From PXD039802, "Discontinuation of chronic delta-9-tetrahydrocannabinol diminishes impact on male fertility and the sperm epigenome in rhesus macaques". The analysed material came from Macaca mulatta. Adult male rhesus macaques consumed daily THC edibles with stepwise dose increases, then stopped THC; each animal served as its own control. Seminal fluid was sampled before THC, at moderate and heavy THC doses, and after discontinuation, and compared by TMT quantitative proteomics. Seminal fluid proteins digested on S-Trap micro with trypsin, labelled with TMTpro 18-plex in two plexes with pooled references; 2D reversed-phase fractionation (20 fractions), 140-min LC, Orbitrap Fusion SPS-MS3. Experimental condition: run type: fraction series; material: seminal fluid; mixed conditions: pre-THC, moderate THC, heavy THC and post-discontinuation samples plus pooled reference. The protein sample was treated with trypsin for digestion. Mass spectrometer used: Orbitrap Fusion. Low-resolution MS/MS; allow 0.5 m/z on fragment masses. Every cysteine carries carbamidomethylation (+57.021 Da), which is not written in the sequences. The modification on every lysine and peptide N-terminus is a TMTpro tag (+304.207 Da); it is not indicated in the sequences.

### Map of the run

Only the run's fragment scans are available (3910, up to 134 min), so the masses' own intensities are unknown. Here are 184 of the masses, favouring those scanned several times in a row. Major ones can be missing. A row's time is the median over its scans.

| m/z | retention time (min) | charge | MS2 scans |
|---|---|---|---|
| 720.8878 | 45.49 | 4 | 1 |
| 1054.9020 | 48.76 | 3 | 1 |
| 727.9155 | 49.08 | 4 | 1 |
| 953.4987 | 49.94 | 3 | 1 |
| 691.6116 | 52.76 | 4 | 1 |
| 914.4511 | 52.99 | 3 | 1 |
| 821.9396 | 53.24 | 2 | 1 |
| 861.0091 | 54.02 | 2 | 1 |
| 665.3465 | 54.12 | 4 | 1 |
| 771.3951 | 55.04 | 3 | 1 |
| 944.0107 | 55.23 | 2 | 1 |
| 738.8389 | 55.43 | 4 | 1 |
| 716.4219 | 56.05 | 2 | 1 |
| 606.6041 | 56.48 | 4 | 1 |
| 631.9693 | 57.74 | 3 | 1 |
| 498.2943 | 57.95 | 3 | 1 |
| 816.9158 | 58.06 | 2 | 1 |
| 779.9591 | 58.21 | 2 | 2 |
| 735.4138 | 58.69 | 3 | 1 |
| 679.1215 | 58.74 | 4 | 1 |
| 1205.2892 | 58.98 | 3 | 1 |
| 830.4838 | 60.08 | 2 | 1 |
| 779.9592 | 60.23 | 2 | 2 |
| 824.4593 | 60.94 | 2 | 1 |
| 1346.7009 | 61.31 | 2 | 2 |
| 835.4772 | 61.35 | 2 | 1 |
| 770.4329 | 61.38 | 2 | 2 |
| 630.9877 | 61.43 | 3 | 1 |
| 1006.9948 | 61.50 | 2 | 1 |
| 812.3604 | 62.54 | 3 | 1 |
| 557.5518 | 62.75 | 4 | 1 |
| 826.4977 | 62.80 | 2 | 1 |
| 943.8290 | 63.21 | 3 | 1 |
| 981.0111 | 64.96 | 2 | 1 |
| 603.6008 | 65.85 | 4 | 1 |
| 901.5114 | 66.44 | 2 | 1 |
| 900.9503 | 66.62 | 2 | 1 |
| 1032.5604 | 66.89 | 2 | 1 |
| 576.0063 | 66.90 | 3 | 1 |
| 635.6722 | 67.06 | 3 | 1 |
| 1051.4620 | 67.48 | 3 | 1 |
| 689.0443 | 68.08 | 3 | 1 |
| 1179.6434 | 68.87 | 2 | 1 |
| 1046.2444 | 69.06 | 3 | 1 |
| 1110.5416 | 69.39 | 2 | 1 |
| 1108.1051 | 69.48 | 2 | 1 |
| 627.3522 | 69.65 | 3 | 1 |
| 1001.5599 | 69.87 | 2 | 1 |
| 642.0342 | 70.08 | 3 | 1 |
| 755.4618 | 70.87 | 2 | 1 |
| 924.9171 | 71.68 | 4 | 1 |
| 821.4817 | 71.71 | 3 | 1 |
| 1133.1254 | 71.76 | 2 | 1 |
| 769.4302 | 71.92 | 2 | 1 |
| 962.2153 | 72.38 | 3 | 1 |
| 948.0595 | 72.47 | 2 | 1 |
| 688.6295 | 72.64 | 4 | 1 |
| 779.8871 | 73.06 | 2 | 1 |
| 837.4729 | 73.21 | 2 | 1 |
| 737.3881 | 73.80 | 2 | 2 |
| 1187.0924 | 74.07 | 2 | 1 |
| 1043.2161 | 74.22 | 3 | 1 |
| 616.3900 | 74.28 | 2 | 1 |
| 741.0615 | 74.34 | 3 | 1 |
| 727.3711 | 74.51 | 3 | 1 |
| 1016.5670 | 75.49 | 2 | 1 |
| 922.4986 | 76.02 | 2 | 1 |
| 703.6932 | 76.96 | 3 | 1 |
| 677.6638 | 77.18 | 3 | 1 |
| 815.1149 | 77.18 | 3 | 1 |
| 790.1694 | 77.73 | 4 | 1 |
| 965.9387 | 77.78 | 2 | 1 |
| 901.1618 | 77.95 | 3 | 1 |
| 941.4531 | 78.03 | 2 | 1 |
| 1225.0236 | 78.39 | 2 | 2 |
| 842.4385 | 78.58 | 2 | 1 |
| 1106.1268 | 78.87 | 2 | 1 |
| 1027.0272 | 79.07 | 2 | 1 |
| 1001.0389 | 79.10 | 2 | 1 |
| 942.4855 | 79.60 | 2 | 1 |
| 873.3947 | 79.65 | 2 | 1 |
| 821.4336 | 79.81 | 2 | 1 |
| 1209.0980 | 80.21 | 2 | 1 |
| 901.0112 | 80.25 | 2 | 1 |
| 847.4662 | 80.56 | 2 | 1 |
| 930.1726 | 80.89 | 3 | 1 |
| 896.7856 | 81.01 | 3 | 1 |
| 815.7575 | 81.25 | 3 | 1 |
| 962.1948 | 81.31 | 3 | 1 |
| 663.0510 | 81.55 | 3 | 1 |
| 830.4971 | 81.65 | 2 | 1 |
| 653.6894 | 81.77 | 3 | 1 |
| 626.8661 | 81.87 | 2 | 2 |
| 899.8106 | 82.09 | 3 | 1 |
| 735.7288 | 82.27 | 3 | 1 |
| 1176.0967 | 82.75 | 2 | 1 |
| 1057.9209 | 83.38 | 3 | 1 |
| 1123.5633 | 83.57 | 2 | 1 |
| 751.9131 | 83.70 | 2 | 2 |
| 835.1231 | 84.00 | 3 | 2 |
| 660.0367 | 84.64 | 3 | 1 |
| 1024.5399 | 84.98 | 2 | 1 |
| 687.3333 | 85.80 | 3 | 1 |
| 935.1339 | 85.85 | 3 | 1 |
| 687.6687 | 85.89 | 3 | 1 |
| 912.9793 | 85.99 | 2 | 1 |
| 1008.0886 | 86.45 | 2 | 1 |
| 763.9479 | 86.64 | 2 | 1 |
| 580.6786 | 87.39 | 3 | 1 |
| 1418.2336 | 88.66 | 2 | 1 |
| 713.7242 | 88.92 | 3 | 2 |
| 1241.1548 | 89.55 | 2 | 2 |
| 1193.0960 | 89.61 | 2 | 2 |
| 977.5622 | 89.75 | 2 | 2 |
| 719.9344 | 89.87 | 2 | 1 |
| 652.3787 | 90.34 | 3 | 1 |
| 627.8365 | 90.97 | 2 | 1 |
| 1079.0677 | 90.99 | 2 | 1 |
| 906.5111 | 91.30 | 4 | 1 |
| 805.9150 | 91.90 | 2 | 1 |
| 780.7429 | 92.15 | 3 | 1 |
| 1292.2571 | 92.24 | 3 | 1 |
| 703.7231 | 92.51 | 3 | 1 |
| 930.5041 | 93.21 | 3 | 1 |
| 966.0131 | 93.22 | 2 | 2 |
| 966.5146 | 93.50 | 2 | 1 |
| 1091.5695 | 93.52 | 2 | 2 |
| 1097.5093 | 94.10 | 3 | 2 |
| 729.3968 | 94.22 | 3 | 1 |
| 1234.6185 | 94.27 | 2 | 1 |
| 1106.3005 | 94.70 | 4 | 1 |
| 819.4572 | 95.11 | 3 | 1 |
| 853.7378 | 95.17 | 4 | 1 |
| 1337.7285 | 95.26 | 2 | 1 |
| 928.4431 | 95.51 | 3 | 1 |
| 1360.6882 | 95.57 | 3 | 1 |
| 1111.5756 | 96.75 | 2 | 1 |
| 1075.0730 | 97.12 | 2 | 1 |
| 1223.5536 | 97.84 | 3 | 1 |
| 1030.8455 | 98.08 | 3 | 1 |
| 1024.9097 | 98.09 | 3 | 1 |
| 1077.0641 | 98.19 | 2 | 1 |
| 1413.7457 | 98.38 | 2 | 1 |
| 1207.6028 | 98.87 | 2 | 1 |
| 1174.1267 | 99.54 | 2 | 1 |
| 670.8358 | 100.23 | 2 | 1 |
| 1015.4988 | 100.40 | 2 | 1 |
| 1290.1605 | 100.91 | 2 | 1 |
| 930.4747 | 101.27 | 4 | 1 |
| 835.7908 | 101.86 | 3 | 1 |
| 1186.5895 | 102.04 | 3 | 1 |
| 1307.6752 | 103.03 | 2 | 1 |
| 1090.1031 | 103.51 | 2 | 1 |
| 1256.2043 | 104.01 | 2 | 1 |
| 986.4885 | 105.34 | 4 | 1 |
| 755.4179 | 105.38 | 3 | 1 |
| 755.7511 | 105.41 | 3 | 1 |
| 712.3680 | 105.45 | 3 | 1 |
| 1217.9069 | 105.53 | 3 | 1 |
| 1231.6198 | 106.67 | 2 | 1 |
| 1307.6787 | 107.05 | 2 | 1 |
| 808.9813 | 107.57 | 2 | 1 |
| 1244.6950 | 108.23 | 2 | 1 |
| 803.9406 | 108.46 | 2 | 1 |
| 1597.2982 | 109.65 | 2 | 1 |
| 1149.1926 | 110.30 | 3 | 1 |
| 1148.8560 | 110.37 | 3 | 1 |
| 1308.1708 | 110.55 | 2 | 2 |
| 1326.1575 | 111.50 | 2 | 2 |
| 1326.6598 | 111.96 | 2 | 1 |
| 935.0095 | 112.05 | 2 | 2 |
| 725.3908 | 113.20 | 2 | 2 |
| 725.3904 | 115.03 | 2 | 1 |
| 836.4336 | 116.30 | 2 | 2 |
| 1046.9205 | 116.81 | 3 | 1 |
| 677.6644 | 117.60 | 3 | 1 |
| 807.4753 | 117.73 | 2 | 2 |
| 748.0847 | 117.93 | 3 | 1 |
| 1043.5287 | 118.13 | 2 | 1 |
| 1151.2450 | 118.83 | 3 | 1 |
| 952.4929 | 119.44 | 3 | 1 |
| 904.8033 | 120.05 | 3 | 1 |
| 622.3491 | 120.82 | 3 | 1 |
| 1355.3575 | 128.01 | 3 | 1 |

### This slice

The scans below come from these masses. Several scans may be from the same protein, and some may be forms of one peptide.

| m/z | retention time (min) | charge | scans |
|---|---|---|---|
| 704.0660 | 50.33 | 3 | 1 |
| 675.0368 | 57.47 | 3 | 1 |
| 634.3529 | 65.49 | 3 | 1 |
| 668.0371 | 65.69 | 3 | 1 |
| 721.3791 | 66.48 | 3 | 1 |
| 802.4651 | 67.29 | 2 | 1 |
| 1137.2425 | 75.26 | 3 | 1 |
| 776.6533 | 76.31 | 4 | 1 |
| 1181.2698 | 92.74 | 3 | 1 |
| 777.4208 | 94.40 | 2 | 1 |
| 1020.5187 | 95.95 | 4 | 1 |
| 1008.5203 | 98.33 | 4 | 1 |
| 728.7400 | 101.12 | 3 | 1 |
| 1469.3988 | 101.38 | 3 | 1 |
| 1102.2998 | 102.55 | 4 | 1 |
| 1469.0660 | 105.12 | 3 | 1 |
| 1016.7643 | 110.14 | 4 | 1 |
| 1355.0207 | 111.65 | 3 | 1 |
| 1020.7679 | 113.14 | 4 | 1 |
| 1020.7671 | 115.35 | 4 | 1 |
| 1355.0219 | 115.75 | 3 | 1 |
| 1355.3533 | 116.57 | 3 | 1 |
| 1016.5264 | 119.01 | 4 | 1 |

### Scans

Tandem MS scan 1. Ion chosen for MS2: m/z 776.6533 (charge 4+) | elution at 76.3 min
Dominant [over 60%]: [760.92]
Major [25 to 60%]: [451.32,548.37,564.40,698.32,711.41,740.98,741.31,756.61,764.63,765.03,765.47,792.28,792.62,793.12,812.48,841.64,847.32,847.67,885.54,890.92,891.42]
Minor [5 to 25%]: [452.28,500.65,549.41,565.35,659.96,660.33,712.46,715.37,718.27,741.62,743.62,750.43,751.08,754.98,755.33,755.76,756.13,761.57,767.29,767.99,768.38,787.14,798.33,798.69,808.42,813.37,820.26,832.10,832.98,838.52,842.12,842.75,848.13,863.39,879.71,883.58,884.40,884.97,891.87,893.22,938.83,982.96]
Top hit: VRPEVDVM(ox)CTAFHDNEATFLK, secure
Protein: Albumin (ALB, Q28522)
Matched peaks: y1 (451.32), y1 13C (452.28), y2 (564.40), y2 13C (565.35), b15³⁺ (698.32), y3 (711.41), y3 13C (712.46), b16³⁺ (741.31), b17³⁺ (765.03), y4 (812.48), y4 13C (813.37), b12²⁺ (863.39), y5 (883.58), y5 13C (884.40), b5 (885.54)

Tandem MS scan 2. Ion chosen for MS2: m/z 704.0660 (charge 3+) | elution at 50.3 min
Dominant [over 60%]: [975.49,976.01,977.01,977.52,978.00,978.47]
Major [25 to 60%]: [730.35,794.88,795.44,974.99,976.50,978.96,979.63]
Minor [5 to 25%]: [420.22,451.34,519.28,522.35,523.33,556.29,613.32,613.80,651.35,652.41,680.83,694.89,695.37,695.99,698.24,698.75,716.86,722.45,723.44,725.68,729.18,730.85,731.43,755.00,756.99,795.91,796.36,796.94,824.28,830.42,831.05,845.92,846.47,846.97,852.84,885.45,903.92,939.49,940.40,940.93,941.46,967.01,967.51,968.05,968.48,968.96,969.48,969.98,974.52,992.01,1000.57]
Top hit: DVCKNYAEAK, secure
Protein: Albumin (ALB, Q28522)
Matched peaks: b1 (420.22), y1 (451.34), b2 (519.28), y2 (522.35), y2 13C (523.33), b4²⁺ (556.29), b5²⁺ (613.32), y3 (651.35), y3 13C (652.41), b6²⁺ (694.89), precursor-H2O³⁺ (698.24), y7²⁺ (716.86), y4 (722.45), y4 13C (723.44), b7²⁺ (730.35), b8²⁺ (794.88), b9²⁺ (830.42), y9²⁺ (846.47), y5 (885.45)

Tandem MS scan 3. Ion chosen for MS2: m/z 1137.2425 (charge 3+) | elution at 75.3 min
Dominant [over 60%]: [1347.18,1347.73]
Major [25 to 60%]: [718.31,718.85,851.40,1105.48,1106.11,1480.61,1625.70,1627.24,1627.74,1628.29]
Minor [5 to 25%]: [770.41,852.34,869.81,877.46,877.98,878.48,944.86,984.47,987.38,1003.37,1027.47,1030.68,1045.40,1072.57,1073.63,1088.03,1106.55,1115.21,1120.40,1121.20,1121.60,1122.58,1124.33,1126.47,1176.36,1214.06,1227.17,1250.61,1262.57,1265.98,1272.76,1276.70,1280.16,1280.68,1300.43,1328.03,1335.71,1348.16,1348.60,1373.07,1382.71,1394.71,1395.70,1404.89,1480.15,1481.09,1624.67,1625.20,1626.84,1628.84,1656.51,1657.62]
Top hit: TCVADESAENCDKSLHTLFGDK, probable
Protein: Albumin (ALB, Q28522)
Matched peaks: b4-H2O (718.31), y4 (770.41), b5 (851.40), b5 13C (852.34), y6 (984.47), y13²⁺ (1072.57), b16²⁺ (1214.06), y17²⁺ (1280.16), y19²⁺ (1373.07), b21²⁺ (1480.15), b12 (1656.51), b12 13C (1657.62)

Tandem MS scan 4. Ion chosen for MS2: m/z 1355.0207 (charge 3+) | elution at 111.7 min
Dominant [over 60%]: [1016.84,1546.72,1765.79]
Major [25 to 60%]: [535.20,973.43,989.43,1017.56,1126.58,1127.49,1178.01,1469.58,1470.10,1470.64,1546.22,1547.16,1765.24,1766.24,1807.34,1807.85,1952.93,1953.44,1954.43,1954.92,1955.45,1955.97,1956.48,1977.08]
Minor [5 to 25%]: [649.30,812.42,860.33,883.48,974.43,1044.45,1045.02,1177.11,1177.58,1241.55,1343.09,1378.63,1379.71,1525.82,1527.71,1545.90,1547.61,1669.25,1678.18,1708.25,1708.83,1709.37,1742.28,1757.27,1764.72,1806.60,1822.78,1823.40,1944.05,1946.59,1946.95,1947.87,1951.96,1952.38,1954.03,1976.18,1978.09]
Top hit: DDNPNLPPLVRPEVDVMCTAFHDNEATFLK, probable
Protein: Albumin (ALB, Q28522)
Matched peaks: b2 (535.20), b3 (649.30), y4 (812.42), b5 (860.33), y5 (883.48), b6 (973.43), b6 13C (974.43), y15²⁺ (1044.45), y7 (1126.58), y7 13C (1127.49), y28³⁺ (1177.11), y8 (1241.55), b21²⁺ or y20²⁺ (1343.09), y9 (1378.63), b23²⁺ (1469.58), y10 (1525.82), y24²⁺ (1546.22), y27²⁺ (1708.25), y28²⁺ (1765.24), b29²⁺ (1807.34), y29²⁺ (1822.78), b15 (1976.18), b15 13C (1977.08)

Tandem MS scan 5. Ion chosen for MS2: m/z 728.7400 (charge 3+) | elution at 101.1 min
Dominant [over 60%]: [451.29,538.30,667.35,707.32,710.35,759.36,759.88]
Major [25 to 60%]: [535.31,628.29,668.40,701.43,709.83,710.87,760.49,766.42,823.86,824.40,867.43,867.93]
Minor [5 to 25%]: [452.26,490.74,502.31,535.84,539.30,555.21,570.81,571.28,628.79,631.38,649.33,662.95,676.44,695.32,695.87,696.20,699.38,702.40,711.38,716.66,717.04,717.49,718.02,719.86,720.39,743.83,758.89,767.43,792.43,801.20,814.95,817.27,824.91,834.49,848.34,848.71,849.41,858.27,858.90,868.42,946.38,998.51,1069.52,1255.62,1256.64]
Top hit: PADLPSLAADYVESK, secure
Protein: Albumin (ALB, Q28522)
Matched peaks: y1 (451.29), y1 13C (452.26), b7-H2O²⁺ (490.74), b8²⁺ (535.31), y2 (538.30), y2 13C (539.30), b9²⁺ (570.81), b10²⁺ (628.29), y3-H2O (649.33), y3 (667.35), y3 13C (668.40), b4 (701.43), b4 13C (702.40), b11²⁺ (710.35), b12²⁺ (759.88), y4 (766.42), y4 13C (767.43), b13-H2O²⁺ (814.95), b13²⁺ (824.40), b14²⁺ (867.93), b7 (998.51), b8 (1069.52), b10 (1255.62), b10 13C (1256.64)

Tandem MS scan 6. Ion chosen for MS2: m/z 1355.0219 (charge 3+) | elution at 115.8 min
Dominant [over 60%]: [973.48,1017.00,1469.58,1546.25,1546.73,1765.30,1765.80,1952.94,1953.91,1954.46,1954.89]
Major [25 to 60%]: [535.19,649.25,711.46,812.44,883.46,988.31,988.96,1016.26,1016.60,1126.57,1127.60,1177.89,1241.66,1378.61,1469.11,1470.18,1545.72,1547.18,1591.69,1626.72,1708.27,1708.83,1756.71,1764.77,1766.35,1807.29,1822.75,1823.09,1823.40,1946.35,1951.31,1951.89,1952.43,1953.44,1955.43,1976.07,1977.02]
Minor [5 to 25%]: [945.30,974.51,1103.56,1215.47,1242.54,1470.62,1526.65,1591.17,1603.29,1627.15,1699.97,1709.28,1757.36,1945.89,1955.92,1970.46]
Same precursor as scan 4, but 4 min later. Recurring here: scan 4's y5, y7, y8, y9, y24²⁺, y27²⁺, y28²⁺ and y29²⁺.
Top hit: DDNPNLPPLVRPEVDVMCTAFHDNEATFLK, probable
Protein: Albumin (ALB, Q28522)
Matched peaks: b2 (535.19), b3 (649.25), y3 (711.46), y4 (812.44), y5 (883.46), b6 (973.48), b6 13C (974.51), b15²⁺ (988.96), b17²⁺ (1103.56), y7 (1126.57), y7 13C (1127.60), y29³⁺ (1215.47), y8 (1241.66), y8 13C (1242.54), y9 (1378.61), b23²⁺ (1469.58), b24²⁺ (1526.65), y24²⁺ (1546.25), b25²⁺ (1591.17), b26²⁺ (1626.72), y27²⁺ (1708.27), y28²⁺ (1765.30), b29²⁺ (1807.29), y29²⁺ (1822.75), b15 (1976.07), b15 13C (1977.02)

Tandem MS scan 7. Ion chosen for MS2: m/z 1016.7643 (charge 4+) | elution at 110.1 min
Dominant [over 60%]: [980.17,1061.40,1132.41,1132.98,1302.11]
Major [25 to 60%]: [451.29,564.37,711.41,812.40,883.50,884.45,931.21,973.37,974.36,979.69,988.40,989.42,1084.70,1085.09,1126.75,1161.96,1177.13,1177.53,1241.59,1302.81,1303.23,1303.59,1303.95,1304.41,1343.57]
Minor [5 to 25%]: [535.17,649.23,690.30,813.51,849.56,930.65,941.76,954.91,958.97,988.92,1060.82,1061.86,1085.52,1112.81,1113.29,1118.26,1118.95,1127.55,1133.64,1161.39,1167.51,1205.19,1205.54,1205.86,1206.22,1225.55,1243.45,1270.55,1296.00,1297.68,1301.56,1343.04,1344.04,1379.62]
Top hit: DDNPN(deam)LPPLVRPEVDVMCTAFHDNEATFLK, uncertain or DDNPNLPPLVR(cit)PEVDVMCTAFHDNEATFLK, outside chance or DDN(deam)PNLPPLVRPEVDVMCTAFHDNEATFLK, outside chance or DDNPNLPPLVRPEVDVMCTAFHDN(deam)EATFLK, outside chance
The site of the modification is ambiguous.
Protein: Albumin (ALB, Q28522), if the peptide is right
Matched peaks under the best match: y1 (451.29), b2 (535.17), y2 (564.37), b3 (649.23), y3 (711.41), y4 (812.40), y4 13C (813.51), y12²⁺ (849.56), y5 (883.50), y5 13C (884.45), b6 (974.36), b23³⁺ or b15-H2O²⁺ (980.17), b15²⁺ (988.92), b25³⁺ (1061.40), b26³⁺ (1085.09), y7 (1126.75), y7 13C (1127.55), y28³⁺ (1177.53), b19-H2O²⁺ (1225.55), y8 (1241.59), b20²⁺ (1270.55), b21²⁺ (1343.57)

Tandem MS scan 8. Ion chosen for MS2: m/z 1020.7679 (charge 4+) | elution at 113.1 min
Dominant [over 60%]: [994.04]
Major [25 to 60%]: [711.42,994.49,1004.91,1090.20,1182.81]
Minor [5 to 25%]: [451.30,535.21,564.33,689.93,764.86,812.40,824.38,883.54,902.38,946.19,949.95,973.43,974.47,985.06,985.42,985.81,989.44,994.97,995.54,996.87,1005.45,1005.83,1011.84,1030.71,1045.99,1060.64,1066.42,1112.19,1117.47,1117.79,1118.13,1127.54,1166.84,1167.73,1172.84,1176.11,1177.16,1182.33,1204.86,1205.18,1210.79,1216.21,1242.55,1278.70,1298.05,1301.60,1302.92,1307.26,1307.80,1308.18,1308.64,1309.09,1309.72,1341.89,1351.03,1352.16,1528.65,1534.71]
Top hit: DDNPNLPPLVRPEVDVM(ox)CTAFHDN(deam)EATFLK, outside chance or DDNPN(deam)LPPLVRPEVDVM(ox)CTAFHDNEATFLK, outside chance or DDN(deam)PNLPPLVRPEVDVM(ox)CTAFHDNEATFLK, outside chance or DDNPNLPPLVR(cit)PEVDVM(ox)CTAFHDNEATFLK, outside chance
The site of the modification is ambiguous.
Protein: Albumin (ALB, Q28522), if the peptide is right
Matched peaks under the best match: y1 (451.30), b2 (535.21), y2 (564.33), y3 (711.42), y4 (812.40), y5 (883.54), b6 (973.43), b6 13C (974.47), b23³⁺ (985.42), y6-H2O (994.49), b26³⁺ (1090.20), y7 (1127.54), y28³⁺ or b18-H2O²⁺ (1182.81), b29³⁺ (1210.79), y8 (1242.55), y20²⁺ or b21²⁺ (1351.03), b24²⁺ (1534.71)

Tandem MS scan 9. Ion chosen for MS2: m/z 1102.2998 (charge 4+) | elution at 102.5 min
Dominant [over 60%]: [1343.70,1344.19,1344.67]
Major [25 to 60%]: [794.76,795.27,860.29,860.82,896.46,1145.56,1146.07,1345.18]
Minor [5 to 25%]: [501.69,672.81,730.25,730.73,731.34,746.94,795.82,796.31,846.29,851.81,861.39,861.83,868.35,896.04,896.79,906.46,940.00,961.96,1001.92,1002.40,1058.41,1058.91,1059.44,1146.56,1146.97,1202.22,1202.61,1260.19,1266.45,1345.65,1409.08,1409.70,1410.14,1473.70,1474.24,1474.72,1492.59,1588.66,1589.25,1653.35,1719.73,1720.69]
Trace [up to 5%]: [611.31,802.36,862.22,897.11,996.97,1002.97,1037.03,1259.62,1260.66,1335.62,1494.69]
Top hit: SHCLAEVENDEMPADLPSLAADYVESKDVCK via the M+1 peak, outside chance or SHCLAEVEN(deam)DEMPADLPSLAADYVESKDVCK, outside chance
A deamidated peptide is hard to tell from a heavier isotope of the unmodified one.
Protein: Albumin (ALB, Q28522), if the peptide is right
Matched peaks under the best match: b6²⁺ (501.69), y2 (611.31), b10²⁺ (730.25), b11²⁺ (794.76), b4 (802.36), b12²⁺ (860.82), y9²⁺ (868.35), y19³⁺ (896.46), y20³⁺ (940.00), y12²⁺ (996.97), b15²⁺ (1001.92), b6 (1002.40), b16²⁺ (1058.91), y23³⁺ (1059.44), y15²⁺ (1145.56), y16²⁺ or a8 (1202.61), y17²⁺ (1259.62), b22²⁺ (1335.62), y19²⁺ (1343.70), y20²⁺ (1409.70), y21²⁺ (1474.24), b11 (1588.66), b12 (1719.73), b12 13C (1720.69)

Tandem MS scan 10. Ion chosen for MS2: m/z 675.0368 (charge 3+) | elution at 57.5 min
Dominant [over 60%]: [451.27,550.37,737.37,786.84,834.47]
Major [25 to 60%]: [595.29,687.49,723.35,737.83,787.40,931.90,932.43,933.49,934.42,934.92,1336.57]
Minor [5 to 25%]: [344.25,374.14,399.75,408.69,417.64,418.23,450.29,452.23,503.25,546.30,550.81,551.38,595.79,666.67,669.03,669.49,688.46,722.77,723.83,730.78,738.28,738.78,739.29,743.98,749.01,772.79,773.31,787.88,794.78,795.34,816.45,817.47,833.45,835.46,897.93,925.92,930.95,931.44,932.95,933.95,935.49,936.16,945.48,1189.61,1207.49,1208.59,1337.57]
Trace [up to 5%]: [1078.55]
Top hit: LQQCPFEEHVK, secure
Protein: Albumin (ALB, Q28522)
Matched peaks: y3²⁺ (344.25), y4²⁺ (408.69), b1 (418.23), y1 (451.27), y1 13C (452.23), b2 (546.30), y2 (550.37), y7²⁺ or b7-H2O²⁺ (595.29), y3 (687.49), y3 13C (688.46), b9²⁺ (737.37), b10²⁺ (786.84), y4 (816.45), y4 13C (817.47), b4 (834.47), b4 13C (835.46), b5 (931.44), y5 (945.48), b6 (1078.55), b7 (1207.49), b7 13C (1208.59), b8 (1336.57), b8 13C (1337.57)

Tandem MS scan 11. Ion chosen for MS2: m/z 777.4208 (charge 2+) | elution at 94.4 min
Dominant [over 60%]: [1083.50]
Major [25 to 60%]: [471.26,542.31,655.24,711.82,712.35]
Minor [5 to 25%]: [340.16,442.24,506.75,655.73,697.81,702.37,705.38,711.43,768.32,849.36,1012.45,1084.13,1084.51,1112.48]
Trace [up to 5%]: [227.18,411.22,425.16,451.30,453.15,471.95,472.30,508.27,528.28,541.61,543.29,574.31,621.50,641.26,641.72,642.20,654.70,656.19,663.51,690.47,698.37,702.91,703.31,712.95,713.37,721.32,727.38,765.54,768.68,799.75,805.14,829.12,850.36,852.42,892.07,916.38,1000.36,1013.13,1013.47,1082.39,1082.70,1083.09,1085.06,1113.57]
Top hit: HPYFYAPELL, secure
Protein: Albumin (ALB, Q28522)
Matched peaks: b1 (442.24), y4-H2O (453.15), y4 (471.26), b5²⁺ (506.75), y5 (542.31), y5 13C (543.29), b8²⁺ (655.24), b3 (702.37), y6 (705.38), b9²⁺ (711.82), b4 (849.36), b4 13C (850.36), y7 (852.42), b5 (1012.45), b6 (1083.50), y9 (1112.48), y9 13C (1113.57)

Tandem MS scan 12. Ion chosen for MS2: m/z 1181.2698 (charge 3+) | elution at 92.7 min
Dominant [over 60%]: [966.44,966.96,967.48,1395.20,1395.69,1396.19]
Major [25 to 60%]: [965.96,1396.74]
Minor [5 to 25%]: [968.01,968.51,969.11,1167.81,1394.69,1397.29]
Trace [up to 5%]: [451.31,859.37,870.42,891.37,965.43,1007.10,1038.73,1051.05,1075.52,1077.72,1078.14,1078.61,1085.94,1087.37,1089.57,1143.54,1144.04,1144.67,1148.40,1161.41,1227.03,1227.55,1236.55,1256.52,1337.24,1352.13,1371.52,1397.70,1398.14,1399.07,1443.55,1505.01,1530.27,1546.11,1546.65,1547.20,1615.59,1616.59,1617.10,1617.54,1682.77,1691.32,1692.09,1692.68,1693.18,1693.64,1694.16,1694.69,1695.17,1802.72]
Top hit: LVNEVTEFAKTCVADESAENCDK, probable
Protein: Albumin (ALB, Q28522)
Matched peaks: y16²⁺ (1227.03), y8 (1256.52), y9 (1371.52), b22²⁺ (1546.11), y13 (1802.72)

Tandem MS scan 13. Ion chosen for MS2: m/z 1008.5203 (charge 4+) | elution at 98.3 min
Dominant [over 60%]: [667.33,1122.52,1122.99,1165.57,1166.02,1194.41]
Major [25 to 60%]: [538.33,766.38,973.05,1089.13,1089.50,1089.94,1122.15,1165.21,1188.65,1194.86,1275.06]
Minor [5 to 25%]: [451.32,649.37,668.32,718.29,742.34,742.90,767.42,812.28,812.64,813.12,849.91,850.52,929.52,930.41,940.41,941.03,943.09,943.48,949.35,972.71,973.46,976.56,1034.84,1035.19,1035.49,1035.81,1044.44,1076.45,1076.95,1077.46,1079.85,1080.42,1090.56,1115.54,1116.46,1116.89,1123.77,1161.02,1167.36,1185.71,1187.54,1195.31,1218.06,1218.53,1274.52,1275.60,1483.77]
Relative to scan 5, this peptide measures about 1846.85 Da heavier. Recurring here: that scan's y1, y2, y3 and y4.
Top hit: KSHCLAEVENDEMPADLPSLAADYVESK, secure
Protein: Albumin (ALB, Q28522)
Matched peaks: y1 (451.32), y2 (538.33), y3-H2O (649.37), y3 (667.33), y3 13C (668.32), y11²⁺ (742.34), y4 (766.38), b16³⁺ (812.64), y5 (929.52), y5 13C (930.41), y15²⁺ (940.41), b20³⁺ (949.35), b21³⁺ (973.05), b23³⁺ (1035.19), y6 (1044.44), b13²⁺ (1076.95), b24³⁺ (1089.50), y7 (1115.54), y7 13C (1116.46), b25³⁺ (1122.52), b15²⁺ (1161.02), b26³⁺ (1165.57), b27³⁺ (1194.41), b16²⁺ (1218.53), b17²⁺ (1275.06), y11 (1483.77)

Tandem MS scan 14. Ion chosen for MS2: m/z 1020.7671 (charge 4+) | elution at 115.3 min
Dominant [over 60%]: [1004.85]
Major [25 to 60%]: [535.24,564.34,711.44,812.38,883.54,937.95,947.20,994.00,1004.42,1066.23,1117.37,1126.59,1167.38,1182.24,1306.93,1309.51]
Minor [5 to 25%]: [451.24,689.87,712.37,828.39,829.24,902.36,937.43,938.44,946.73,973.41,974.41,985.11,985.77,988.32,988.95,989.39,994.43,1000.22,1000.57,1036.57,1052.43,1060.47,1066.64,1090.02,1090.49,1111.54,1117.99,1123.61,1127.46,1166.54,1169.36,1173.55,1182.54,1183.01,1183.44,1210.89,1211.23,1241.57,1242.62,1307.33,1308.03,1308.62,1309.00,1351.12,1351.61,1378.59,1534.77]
Top hit: DDNPN(deam)LPPLVRPEVDVM(ox)CTAFHDNEATFLK, uncertain or DDN(deam)PNLPPLVRPEVDVM(ox)CTAFHDNEATFLK, outside chance
The site of the modification is ambiguous.
Protein: Albumin (ALB, Q28522), if the peptide is right
Matched peaks under the best match: y1 (451.24), b2 (535.24), y2 (564.34), y9²⁺ (689.87), y3 (711.44), y3 13C (712.37), y4 (812.38), y5 (883.54), b23³⁺ (985.77), b15²⁺ (988.95), y15²⁺ (1052.43), y7 (1126.59), y7 13C (1127.46), y8 (1241.57), y20²⁺ (1351.12), b21²⁺ (1351.61), y9 (1378.59), b24²⁺ (1534.77)

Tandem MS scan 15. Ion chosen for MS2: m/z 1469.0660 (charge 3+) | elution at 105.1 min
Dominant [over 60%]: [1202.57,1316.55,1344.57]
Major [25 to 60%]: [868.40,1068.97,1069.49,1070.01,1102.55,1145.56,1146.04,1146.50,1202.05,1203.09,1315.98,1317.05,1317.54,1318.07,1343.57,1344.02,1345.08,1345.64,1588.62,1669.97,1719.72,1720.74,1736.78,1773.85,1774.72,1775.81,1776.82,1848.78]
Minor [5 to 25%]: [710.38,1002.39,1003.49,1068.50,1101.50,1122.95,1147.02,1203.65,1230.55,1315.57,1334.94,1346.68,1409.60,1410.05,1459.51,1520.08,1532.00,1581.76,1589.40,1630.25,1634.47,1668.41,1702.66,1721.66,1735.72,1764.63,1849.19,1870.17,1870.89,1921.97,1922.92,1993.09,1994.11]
Top hit: SHCLAEVENDEMPADLPSLAADYVESKDVCK, probable
Protein: Albumin (ALB, Q28522)
Matched peaks: y3 (710.38), y9²⁺ (868.40), b6 (1002.39), b7 (1101.50), y15²⁺ (1145.56), y16²⁺ or y27³⁺ (1202.05), b8 (1230.55), y19²⁺ (1344.02), y6 or b9 (1344.57), y20²⁺ (1409.60), b10 (1459.51), b11 (1588.62), b12-NH3 or y25²⁺ (1702.66), b12 (1719.72), b12 13C (1720.74), y9 (1735.72), y9 13C (1736.78), b28²⁺ (1848.78), b14-NH3 (1870.89), y11 (1921.97), y11 13C (1922.92), y12 (1993.09), y12 13C (1994.11)

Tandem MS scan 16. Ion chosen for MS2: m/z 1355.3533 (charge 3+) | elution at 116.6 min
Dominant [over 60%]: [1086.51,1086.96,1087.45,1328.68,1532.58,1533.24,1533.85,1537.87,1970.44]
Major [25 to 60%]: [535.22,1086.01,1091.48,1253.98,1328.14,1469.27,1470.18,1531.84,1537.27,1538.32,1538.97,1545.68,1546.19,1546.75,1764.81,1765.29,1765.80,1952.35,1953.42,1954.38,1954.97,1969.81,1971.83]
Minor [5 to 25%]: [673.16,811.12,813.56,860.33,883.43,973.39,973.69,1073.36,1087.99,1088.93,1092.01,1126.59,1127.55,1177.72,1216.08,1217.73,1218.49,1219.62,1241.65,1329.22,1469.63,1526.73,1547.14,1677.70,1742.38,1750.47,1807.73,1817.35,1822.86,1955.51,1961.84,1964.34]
Top hit: unidentified

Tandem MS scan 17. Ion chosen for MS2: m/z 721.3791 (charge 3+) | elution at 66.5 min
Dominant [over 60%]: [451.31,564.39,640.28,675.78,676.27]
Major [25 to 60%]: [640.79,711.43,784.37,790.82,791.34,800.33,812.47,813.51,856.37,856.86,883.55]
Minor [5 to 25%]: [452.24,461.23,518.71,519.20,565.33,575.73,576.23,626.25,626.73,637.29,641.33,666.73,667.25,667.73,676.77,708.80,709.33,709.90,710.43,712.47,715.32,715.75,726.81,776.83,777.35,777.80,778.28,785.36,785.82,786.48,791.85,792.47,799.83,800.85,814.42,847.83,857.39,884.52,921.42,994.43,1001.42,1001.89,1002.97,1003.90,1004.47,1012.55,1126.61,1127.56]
Relative to scan 4, this peptide measures about 1900.92 Da lighter. Recurring here: that scan's y4, y5 and y7. Moved by the same mass, divided by the ion's charge: that scan's b23²⁺ to 518.71 (b6²⁺ here), b29²⁺ to 856.86 (b12²⁺ here).
Top hit: CTAFHDNEATFLK, secure
Protein: Albumin (ALB, Q28522)
Matched peaks: y1 (451.31), y1 13C (452.24), b5²⁺ (461.23), b6²⁺ (518.71), y2 (564.39), y2 13C (565.33), b7²⁺ (575.73), b3 (637.29), b8²⁺ (640.28), b9²⁺ (675.78), y3 (711.43), y3 13C (712.47), precursor-H2O³⁺ (715.32), b10²⁺ (726.81), b4 (784.37), b4 13C (785.36), b11-H2O²⁺ (790.82), b11²⁺ (800.33), y4 (812.47), y4 13C (813.51), b12²⁺ (856.86), y5 (883.55), y5 13C (884.52), b5 (921.42), y6 (1012.55), y7 (1126.61), y7 13C (1127.56)

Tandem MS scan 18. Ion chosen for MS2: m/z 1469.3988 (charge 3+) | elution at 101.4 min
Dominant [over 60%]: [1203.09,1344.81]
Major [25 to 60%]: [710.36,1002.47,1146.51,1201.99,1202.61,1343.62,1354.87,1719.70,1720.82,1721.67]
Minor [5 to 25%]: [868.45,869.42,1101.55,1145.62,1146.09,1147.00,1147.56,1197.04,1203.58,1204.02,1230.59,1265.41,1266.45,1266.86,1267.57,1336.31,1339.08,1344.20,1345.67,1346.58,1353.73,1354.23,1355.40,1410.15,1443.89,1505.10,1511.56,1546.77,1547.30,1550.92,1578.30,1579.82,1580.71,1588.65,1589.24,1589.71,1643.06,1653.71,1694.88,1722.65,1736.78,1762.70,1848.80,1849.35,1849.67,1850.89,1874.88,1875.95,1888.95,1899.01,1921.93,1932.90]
Against scan 15, the neutral mass is about 1.00 Da heavier. The peaks in common include scan 15's b7, b8, y3, y9²⁺, y11 and y19²⁺.
Top hit: SHCLAEVEN(deam)DEMPADLPSLAADYVESKDVCK, favoured
Protein: Albumin (ALB, Q28522), if the peptide is right
Matched peaks: y3 (710.36), y9²⁺ (868.45), b6 or b15²⁺ (1002.47), b7 (1101.55), y15²⁺ (1146.09), y16²⁺ or y27³⁺ (1202.61), b8 (1230.59), b22²⁺ (1336.31), y19²⁺ (1343.62), y6 (1344.81), y23-H2O²⁺ (1579.82), y23²⁺ (1588.65), b11 (1589.71), b28²⁺ (1849.35), b14 (1888.95), y11 (1921.93)

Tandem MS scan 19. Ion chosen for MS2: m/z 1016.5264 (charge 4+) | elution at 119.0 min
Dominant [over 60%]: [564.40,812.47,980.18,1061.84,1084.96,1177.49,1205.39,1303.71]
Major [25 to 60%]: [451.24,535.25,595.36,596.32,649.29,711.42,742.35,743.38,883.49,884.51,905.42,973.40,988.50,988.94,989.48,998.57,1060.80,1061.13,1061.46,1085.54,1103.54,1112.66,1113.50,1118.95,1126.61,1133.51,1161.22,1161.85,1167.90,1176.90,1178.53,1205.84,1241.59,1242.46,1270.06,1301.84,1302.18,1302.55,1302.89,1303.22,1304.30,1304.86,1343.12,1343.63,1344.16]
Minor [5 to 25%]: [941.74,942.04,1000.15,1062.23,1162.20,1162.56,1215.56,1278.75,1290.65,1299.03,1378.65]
Same neutral mass as scan 6, at another charge, but 3 min later. Shared peaks include scan 6's b17²⁺, y3, y4, y5, y7, y8, y9 and y29³⁺.
Top hit: DDNPNLPPLVRPEVDVMCTAFHDNEATFLK, probable
Protein: Albumin (ALB, Q28522)
Matched peaks: y1 (451.24), b2 (535.25), y2 (564.40), b3 (649.29), y3 (711.42), y4 (812.47), y5 (883.49), y5 13C (884.51), b22³⁺ (941.74), b6 (973.40), b15²⁺ (988.50), y23³⁺ (998.57), b25³⁺ (1061.13), b17²⁺ (1103.54), y7 (1126.61), y28³⁺ (1176.90), y29³⁺ (1215.56), y8 (1241.59), y8 13C (1242.46), b20²⁺ (1270.06), b21²⁺ (1343.63), y9 (1378.65)

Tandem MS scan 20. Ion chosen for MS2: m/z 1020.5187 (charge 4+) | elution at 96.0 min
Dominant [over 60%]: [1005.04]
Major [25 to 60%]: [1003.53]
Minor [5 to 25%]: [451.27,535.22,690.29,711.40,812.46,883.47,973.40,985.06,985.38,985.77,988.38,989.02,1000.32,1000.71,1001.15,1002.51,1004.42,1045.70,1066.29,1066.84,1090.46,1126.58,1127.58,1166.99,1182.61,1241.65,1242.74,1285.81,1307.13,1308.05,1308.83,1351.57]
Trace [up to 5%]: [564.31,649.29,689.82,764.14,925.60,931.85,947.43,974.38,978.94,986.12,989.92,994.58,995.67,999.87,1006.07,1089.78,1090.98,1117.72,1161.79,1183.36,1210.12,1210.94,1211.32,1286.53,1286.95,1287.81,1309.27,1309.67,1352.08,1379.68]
Relative to scan 19, the neutral mass is about 15.97 Da heavier. The peaks in common include that scan's b6, y1, y2, y3, y4, y5, y7 and y8.
Top hit: DDNPNLPPLVRPEVDVM(ox)CTAFHDNEATFLK, secure
Protein: Albumin (ALB, Q28522)
Matched peaks: y1 (451.27), b2 (535.22), y2 (564.31), b3 (649.29), y3 (711.40), y4 (812.46), y5 (883.47), b6 (973.40), b6 13C (974.38), y6-H2O (994.58), y7 (1126.58), b18-H2O²⁺ or y28³⁺ (1182.61), y8 (1241.65), b10 (1379.68)

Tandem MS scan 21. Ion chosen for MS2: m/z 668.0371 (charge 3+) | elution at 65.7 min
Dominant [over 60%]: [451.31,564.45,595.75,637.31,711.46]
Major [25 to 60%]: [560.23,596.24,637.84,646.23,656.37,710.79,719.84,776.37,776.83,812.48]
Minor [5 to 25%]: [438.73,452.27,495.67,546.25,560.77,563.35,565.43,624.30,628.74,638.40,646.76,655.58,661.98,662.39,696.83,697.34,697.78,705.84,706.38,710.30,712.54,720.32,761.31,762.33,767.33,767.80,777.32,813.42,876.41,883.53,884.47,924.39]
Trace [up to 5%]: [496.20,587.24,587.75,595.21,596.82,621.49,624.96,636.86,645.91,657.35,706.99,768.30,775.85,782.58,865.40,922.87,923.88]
Relative to scan 17, the neutral mass is about 160.03 Da lighter. Recurring here: scan 17's y1, y2, y3, y4 and y5. Shifted by that mass, divided by the ion's charge: scan 17's b4 to 624.30 (b3 here), b5 to 761.31 (b4 here), b6²⁺ to 438.73 (b5²⁺ here), b8²⁺ to 560.23 (b7²⁺ here), b9²⁺ to 595.75 (b8²⁺ here).
Top hit: TAFHDNEATFLK, secure
Protein: Albumin (ALB, Q28522)
Matched peaks: b5²⁺ (438.73), y1 (451.31), y1 13C (452.27), b7²⁺ (560.23), y2 (564.45), y2 13C (565.43), b8²⁺ (595.75), y8²⁺ (621.49), b3 (624.30), b9-H2O²⁺ (637.31), b9²⁺ (646.23), precursor-H2O³⁺ (661.98), b10-H2O²⁺ (710.79), y3 (711.46), y3 13C (712.54), b10²⁺ (719.84), b4 (761.31), b11²⁺ (776.37), y4 (812.48), y4 13C (813.42), b5 (876.41), y5 (883.53), y5 13C (884.47)

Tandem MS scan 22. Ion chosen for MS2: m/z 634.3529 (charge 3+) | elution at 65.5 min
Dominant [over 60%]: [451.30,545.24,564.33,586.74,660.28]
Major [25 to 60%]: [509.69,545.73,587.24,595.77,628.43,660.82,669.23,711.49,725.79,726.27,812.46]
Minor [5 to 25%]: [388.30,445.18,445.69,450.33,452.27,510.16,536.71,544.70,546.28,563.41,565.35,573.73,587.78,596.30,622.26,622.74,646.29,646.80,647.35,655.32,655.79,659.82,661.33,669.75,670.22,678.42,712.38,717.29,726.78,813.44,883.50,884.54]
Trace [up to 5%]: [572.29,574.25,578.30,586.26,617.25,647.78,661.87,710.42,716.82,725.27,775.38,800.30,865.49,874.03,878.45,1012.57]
Relative to scan 21, this peptide measures about 101.05 Da lighter. The peaks in common include scan 21's y1, y2, y3, y4 and y5. Moved by the same mass, divided by the ion's charge: that scan's b4 to 660.28 (b3 here), b5 to 775.38 (b4 here), b7²⁺ to 509.69 (b6²⁺ here), b8²⁺ to 545.24 (b7²⁺ here), b9²⁺ to 595.77 (b8²⁺ here).
Top hit: AFHDNEATFLK, secure
Protein: Albumin (ALB, Q28522)
Matched peaks: b5²⁺ (445.18), y1 (451.30), y1 13C (452.27), b6²⁺ (509.69), b7²⁺ (545.24), y2 (564.33), y2 13C (565.35), b8-H2O²⁺ (586.74), b8²⁺ (595.77), precursor-H2O³⁺ (628.43), b3 (660.28), b9²⁺ (669.23), y3 (711.49), y3 13C (712.38), b10²⁺ (725.79), b4 (775.38), y4 (812.46), y4 13C (813.44), y5-H2O (865.49), y5 (883.50), y5 13C (884.54), y6 (1012.57)

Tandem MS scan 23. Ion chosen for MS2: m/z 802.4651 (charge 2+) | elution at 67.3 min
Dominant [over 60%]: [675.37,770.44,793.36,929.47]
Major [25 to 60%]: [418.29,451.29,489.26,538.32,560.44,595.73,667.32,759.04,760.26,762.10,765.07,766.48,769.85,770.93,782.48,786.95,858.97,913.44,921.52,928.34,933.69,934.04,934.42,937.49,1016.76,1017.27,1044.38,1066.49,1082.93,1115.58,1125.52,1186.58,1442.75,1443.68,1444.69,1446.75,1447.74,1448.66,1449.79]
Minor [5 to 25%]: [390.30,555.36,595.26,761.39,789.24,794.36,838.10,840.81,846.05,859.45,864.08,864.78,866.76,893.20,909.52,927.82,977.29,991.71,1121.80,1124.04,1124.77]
Compared with scan 5, this peptide measures about 580.28 Da lighter. The peaks in common include scan 5's y1, y2, y3 and y4. Shifted by that mass: scan 5's b7 to 418.29 (b1 here), b8 to 489.26 (b2 here), b10 to 675.37 (b4 here).
Top hit: LAADYVESK, secure
Protein: Albumin (ALB, Q28522)
Matched peaks: a1 (390.30), b1 (418.29), y1 (451.29), b2 (489.26), y2 (538.32), b3 (560.44), y3 (667.32), b4 (675.37), y4 (766.48), precursor-H2O²⁺ (793.36), a6 (909.52), y5 (929.47), b6 (937.49), y6 (1044.38), b7 (1066.49), y7 (1115.58), a8 (1125.52), y8 (1186.58)

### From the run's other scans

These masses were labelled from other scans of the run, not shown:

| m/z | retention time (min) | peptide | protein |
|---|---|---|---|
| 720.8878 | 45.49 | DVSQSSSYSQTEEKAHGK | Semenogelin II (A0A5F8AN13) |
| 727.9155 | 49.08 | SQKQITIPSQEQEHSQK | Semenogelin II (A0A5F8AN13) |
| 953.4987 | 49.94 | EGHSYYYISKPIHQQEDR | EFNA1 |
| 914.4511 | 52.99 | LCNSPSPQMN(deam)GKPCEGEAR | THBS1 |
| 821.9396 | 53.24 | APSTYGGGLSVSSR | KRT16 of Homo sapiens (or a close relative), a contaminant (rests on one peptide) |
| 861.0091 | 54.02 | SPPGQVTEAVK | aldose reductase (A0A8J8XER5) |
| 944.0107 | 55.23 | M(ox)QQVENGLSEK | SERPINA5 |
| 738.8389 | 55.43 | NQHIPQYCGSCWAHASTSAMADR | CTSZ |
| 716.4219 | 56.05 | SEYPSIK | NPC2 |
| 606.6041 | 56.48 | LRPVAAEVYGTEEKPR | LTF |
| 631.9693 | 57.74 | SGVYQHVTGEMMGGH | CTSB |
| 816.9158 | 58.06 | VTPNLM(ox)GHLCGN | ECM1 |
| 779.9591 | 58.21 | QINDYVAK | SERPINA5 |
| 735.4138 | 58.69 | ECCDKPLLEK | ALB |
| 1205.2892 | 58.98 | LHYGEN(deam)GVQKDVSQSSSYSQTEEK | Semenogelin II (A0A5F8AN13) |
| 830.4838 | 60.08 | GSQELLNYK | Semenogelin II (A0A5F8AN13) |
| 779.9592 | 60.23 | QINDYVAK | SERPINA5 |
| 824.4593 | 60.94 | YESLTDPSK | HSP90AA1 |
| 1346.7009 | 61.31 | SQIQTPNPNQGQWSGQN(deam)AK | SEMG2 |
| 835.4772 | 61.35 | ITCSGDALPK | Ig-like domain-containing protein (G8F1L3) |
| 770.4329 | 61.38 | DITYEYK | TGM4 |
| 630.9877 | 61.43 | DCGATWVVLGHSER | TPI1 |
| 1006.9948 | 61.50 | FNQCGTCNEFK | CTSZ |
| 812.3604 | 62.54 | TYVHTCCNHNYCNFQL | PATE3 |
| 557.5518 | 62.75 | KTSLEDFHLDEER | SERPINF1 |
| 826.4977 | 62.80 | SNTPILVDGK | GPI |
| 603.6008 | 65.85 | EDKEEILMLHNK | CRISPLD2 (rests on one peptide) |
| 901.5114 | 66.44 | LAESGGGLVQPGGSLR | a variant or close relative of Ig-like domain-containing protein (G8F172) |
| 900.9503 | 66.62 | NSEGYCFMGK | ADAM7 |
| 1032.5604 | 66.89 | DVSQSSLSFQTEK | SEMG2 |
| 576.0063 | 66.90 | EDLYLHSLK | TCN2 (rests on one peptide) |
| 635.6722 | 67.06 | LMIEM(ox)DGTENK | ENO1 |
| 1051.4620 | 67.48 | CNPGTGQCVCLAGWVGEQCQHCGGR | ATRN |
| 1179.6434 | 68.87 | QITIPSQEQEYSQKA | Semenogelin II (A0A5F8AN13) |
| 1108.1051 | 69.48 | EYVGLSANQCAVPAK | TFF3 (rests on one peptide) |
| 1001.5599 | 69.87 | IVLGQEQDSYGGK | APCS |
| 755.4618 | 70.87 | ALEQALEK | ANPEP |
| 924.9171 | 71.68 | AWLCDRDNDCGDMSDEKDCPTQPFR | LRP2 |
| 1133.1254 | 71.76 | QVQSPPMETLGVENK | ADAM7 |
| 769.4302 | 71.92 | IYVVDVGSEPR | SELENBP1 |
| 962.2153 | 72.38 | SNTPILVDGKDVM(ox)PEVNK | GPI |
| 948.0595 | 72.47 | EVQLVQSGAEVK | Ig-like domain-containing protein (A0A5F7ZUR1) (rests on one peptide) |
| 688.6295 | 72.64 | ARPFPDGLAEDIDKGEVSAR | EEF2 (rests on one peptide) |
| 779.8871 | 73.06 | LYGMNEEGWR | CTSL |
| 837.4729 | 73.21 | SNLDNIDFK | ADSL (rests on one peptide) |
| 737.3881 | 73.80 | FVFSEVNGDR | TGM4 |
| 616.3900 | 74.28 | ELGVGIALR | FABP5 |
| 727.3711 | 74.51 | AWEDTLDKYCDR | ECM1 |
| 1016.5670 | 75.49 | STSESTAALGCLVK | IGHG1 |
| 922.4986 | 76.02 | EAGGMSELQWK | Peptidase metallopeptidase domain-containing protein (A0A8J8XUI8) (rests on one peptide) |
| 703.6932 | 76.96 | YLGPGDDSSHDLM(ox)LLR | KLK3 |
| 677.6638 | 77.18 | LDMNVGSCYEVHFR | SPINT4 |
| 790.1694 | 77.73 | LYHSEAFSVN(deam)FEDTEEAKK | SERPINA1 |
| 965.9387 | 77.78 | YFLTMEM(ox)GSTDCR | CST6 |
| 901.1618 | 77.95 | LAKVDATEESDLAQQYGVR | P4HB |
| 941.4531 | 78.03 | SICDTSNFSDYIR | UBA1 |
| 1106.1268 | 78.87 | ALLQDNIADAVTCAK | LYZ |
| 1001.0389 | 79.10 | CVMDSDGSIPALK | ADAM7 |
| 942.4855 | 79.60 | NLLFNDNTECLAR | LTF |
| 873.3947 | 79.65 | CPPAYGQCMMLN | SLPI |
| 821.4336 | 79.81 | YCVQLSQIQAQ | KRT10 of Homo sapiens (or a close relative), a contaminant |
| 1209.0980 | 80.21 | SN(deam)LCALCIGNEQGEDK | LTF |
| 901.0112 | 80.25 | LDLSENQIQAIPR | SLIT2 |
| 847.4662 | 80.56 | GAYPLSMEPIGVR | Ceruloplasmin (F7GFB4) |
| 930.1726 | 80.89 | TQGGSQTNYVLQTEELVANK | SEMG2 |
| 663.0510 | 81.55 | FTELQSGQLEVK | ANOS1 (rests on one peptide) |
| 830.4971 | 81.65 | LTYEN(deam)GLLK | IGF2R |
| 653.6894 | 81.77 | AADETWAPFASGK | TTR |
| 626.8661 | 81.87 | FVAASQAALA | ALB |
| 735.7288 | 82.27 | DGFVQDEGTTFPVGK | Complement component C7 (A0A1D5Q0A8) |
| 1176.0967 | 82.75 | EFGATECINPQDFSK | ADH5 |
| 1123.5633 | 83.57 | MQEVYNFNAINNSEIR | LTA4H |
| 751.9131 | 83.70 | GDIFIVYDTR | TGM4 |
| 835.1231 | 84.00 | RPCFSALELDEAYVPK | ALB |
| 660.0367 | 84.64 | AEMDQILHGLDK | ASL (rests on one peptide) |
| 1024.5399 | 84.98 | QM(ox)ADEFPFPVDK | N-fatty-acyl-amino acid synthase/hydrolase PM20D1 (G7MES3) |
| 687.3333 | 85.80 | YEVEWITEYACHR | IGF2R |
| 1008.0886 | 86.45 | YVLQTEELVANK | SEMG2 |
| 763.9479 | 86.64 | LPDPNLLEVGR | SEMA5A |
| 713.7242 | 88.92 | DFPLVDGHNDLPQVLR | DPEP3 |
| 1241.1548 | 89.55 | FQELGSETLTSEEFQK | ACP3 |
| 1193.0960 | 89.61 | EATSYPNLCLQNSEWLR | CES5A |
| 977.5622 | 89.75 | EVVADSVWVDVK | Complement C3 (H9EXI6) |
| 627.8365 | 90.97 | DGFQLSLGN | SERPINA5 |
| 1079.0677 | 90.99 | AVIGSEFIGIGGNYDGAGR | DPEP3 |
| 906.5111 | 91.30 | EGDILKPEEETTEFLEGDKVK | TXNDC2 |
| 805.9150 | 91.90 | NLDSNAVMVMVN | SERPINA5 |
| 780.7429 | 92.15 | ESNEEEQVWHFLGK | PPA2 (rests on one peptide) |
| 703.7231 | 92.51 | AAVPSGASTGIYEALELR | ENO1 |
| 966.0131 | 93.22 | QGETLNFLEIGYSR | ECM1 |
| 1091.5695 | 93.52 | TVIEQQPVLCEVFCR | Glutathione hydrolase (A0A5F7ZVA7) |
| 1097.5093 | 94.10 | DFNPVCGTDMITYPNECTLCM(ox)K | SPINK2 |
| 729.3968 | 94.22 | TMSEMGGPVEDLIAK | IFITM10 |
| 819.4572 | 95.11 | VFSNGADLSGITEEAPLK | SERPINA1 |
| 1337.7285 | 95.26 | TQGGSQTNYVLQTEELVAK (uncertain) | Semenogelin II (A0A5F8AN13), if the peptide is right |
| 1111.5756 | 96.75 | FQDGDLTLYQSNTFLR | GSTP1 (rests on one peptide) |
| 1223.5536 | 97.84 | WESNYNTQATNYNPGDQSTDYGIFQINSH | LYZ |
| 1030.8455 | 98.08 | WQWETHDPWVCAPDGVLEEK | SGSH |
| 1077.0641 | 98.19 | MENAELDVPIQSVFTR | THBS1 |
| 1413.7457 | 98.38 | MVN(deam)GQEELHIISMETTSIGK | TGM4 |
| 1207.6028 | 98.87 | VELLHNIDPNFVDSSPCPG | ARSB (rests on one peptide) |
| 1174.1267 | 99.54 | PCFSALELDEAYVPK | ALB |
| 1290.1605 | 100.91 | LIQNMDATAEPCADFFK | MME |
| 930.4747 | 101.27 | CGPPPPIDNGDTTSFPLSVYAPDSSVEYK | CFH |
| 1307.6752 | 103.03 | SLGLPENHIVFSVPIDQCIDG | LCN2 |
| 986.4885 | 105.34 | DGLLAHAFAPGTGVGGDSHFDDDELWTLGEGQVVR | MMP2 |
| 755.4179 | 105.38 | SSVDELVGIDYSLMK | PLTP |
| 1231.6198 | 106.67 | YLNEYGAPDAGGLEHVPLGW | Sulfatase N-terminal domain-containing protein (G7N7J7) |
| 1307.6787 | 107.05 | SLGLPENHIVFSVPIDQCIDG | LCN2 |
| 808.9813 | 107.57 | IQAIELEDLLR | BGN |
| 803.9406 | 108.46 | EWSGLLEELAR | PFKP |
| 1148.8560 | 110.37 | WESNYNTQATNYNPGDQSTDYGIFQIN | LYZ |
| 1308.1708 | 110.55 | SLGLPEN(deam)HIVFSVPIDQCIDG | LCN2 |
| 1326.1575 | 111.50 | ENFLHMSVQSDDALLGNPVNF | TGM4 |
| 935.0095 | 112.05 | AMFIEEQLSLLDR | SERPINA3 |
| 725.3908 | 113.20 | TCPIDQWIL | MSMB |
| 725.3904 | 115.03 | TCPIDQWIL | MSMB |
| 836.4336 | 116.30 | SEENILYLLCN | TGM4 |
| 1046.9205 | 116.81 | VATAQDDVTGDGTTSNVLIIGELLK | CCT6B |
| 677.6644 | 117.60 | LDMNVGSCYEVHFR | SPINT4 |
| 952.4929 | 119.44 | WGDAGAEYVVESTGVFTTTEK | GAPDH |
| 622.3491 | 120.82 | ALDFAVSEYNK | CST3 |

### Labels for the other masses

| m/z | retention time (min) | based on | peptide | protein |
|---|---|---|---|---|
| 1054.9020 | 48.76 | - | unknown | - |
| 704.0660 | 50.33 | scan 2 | DVCKNYAEAK | ALB |
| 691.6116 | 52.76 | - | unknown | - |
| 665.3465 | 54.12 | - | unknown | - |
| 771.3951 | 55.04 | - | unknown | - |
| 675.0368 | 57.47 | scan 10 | LQQCPFEEHVK | ALB |
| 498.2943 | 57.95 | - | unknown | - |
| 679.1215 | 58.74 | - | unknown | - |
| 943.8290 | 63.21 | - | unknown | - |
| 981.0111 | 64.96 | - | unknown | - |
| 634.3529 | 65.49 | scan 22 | AFHDNEATFLK | ALB |
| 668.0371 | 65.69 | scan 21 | TAFHDNEATFLK | ALB |
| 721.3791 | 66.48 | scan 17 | CTAFHDNEATFLK | ALB |
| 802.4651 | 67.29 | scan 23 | LAADYVESK | ALB |
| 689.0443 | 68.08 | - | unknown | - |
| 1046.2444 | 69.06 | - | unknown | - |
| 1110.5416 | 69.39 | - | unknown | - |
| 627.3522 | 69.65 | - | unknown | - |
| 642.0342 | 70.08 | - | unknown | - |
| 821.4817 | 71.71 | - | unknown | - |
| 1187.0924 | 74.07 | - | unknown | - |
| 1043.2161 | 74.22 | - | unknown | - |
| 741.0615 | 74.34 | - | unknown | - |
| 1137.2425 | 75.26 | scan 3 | TCVADESAENCDKSLHTLFGDK | ALB |
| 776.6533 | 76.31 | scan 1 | VRPEVDVM(ox)CTAFHDNEATFLK | ALB |
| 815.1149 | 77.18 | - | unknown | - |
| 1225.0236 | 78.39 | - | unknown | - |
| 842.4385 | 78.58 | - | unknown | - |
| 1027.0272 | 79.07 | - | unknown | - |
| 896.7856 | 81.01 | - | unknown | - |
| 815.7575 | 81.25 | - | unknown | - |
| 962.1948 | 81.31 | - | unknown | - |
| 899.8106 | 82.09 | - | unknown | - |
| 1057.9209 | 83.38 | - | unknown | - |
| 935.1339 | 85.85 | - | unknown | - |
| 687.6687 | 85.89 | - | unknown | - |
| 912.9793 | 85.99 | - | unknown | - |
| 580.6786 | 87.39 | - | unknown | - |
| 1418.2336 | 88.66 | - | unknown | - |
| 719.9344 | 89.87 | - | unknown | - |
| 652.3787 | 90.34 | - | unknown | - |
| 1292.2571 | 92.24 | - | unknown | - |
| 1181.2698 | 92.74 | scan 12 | LVNEVTEFAKTCVADESAENCDK | ALB |
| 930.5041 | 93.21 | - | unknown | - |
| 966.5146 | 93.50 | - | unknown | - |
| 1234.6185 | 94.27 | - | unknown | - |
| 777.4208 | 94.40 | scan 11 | HPYFYAPELL | ALB |
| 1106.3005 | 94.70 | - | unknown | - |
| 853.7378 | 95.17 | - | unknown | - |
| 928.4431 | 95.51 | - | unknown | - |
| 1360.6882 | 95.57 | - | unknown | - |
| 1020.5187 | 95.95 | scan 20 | DDNPNLPPLVRPEVDVM(ox)CTAFHDNEATFLK | ALB |
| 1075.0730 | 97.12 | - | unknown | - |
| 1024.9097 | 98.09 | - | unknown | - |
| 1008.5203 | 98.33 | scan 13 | KSHCLAEVENDEMPADLPSLAADYVESK | ALB |
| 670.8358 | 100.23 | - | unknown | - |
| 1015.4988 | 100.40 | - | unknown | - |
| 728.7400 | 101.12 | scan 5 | PADLPSLAADYVESK | ALB |
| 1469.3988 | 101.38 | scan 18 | SHCLAEVEN(deam)DEMPADLPSLAADYVESKDVCK (uncertain) | ALB, if the peptide is right |
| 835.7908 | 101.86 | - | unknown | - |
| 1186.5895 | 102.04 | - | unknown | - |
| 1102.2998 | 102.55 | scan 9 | SHCLAEVENDEMPADLPSLAADYVESKDVCK via the M+1 peak (only a guess) | ALB, if the peptide is right |
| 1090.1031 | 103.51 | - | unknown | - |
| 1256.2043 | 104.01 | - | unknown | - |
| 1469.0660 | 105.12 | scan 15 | SHCLAEVENDEMPADLPSLAADYVESKDVCK | ALB |
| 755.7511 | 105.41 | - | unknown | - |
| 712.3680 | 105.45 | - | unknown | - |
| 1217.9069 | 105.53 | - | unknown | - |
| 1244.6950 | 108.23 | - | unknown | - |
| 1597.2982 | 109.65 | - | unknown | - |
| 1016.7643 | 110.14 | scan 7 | DDNPN(deam)LPPLVRPEVDVMCTAFHDNEATFLK (only a guess) | ALB, if the peptide is right |
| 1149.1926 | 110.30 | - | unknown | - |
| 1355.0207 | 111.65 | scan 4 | DDNPNLPPLVRPEVDVMCTAFHDNEATFLK | ALB |
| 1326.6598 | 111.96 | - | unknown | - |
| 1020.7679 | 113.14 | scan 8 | DDNPNLPPLVRPEVDVM(ox)CTAFHDN(deam)EATFLK (only a guess) | ALB, if the peptide is right |
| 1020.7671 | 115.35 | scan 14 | DDNPN(deam)LPPLVRPEVDVM(ox)CTAFHDNEATFLK (only a guess) | ALB, if the peptide is right |
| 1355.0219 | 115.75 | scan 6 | DDNPNLPPLVRPEVDVMCTAFHDNEATFLK | ALB |
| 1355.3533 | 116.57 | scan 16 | unknown | - |
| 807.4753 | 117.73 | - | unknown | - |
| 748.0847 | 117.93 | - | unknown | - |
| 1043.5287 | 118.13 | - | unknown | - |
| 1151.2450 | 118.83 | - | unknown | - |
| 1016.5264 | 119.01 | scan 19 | DDNPNLPPLVRPEVDVMCTAFHDNEATFLK | ALB |
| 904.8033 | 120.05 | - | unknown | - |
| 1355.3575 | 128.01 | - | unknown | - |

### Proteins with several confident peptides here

- Scans 1, 2, 3, 4, 5, 6, 10, 11, 12, 13, 15, 17, 19, 20, 21, 22 and 23: 14 peptides of Albumin (ALB, Q28522). These scans cover residues 47-89, 123-152, 162-171 and 302-339 of its 600 residues. Scans 7, 8, 9, 14 and 18 may belong here too.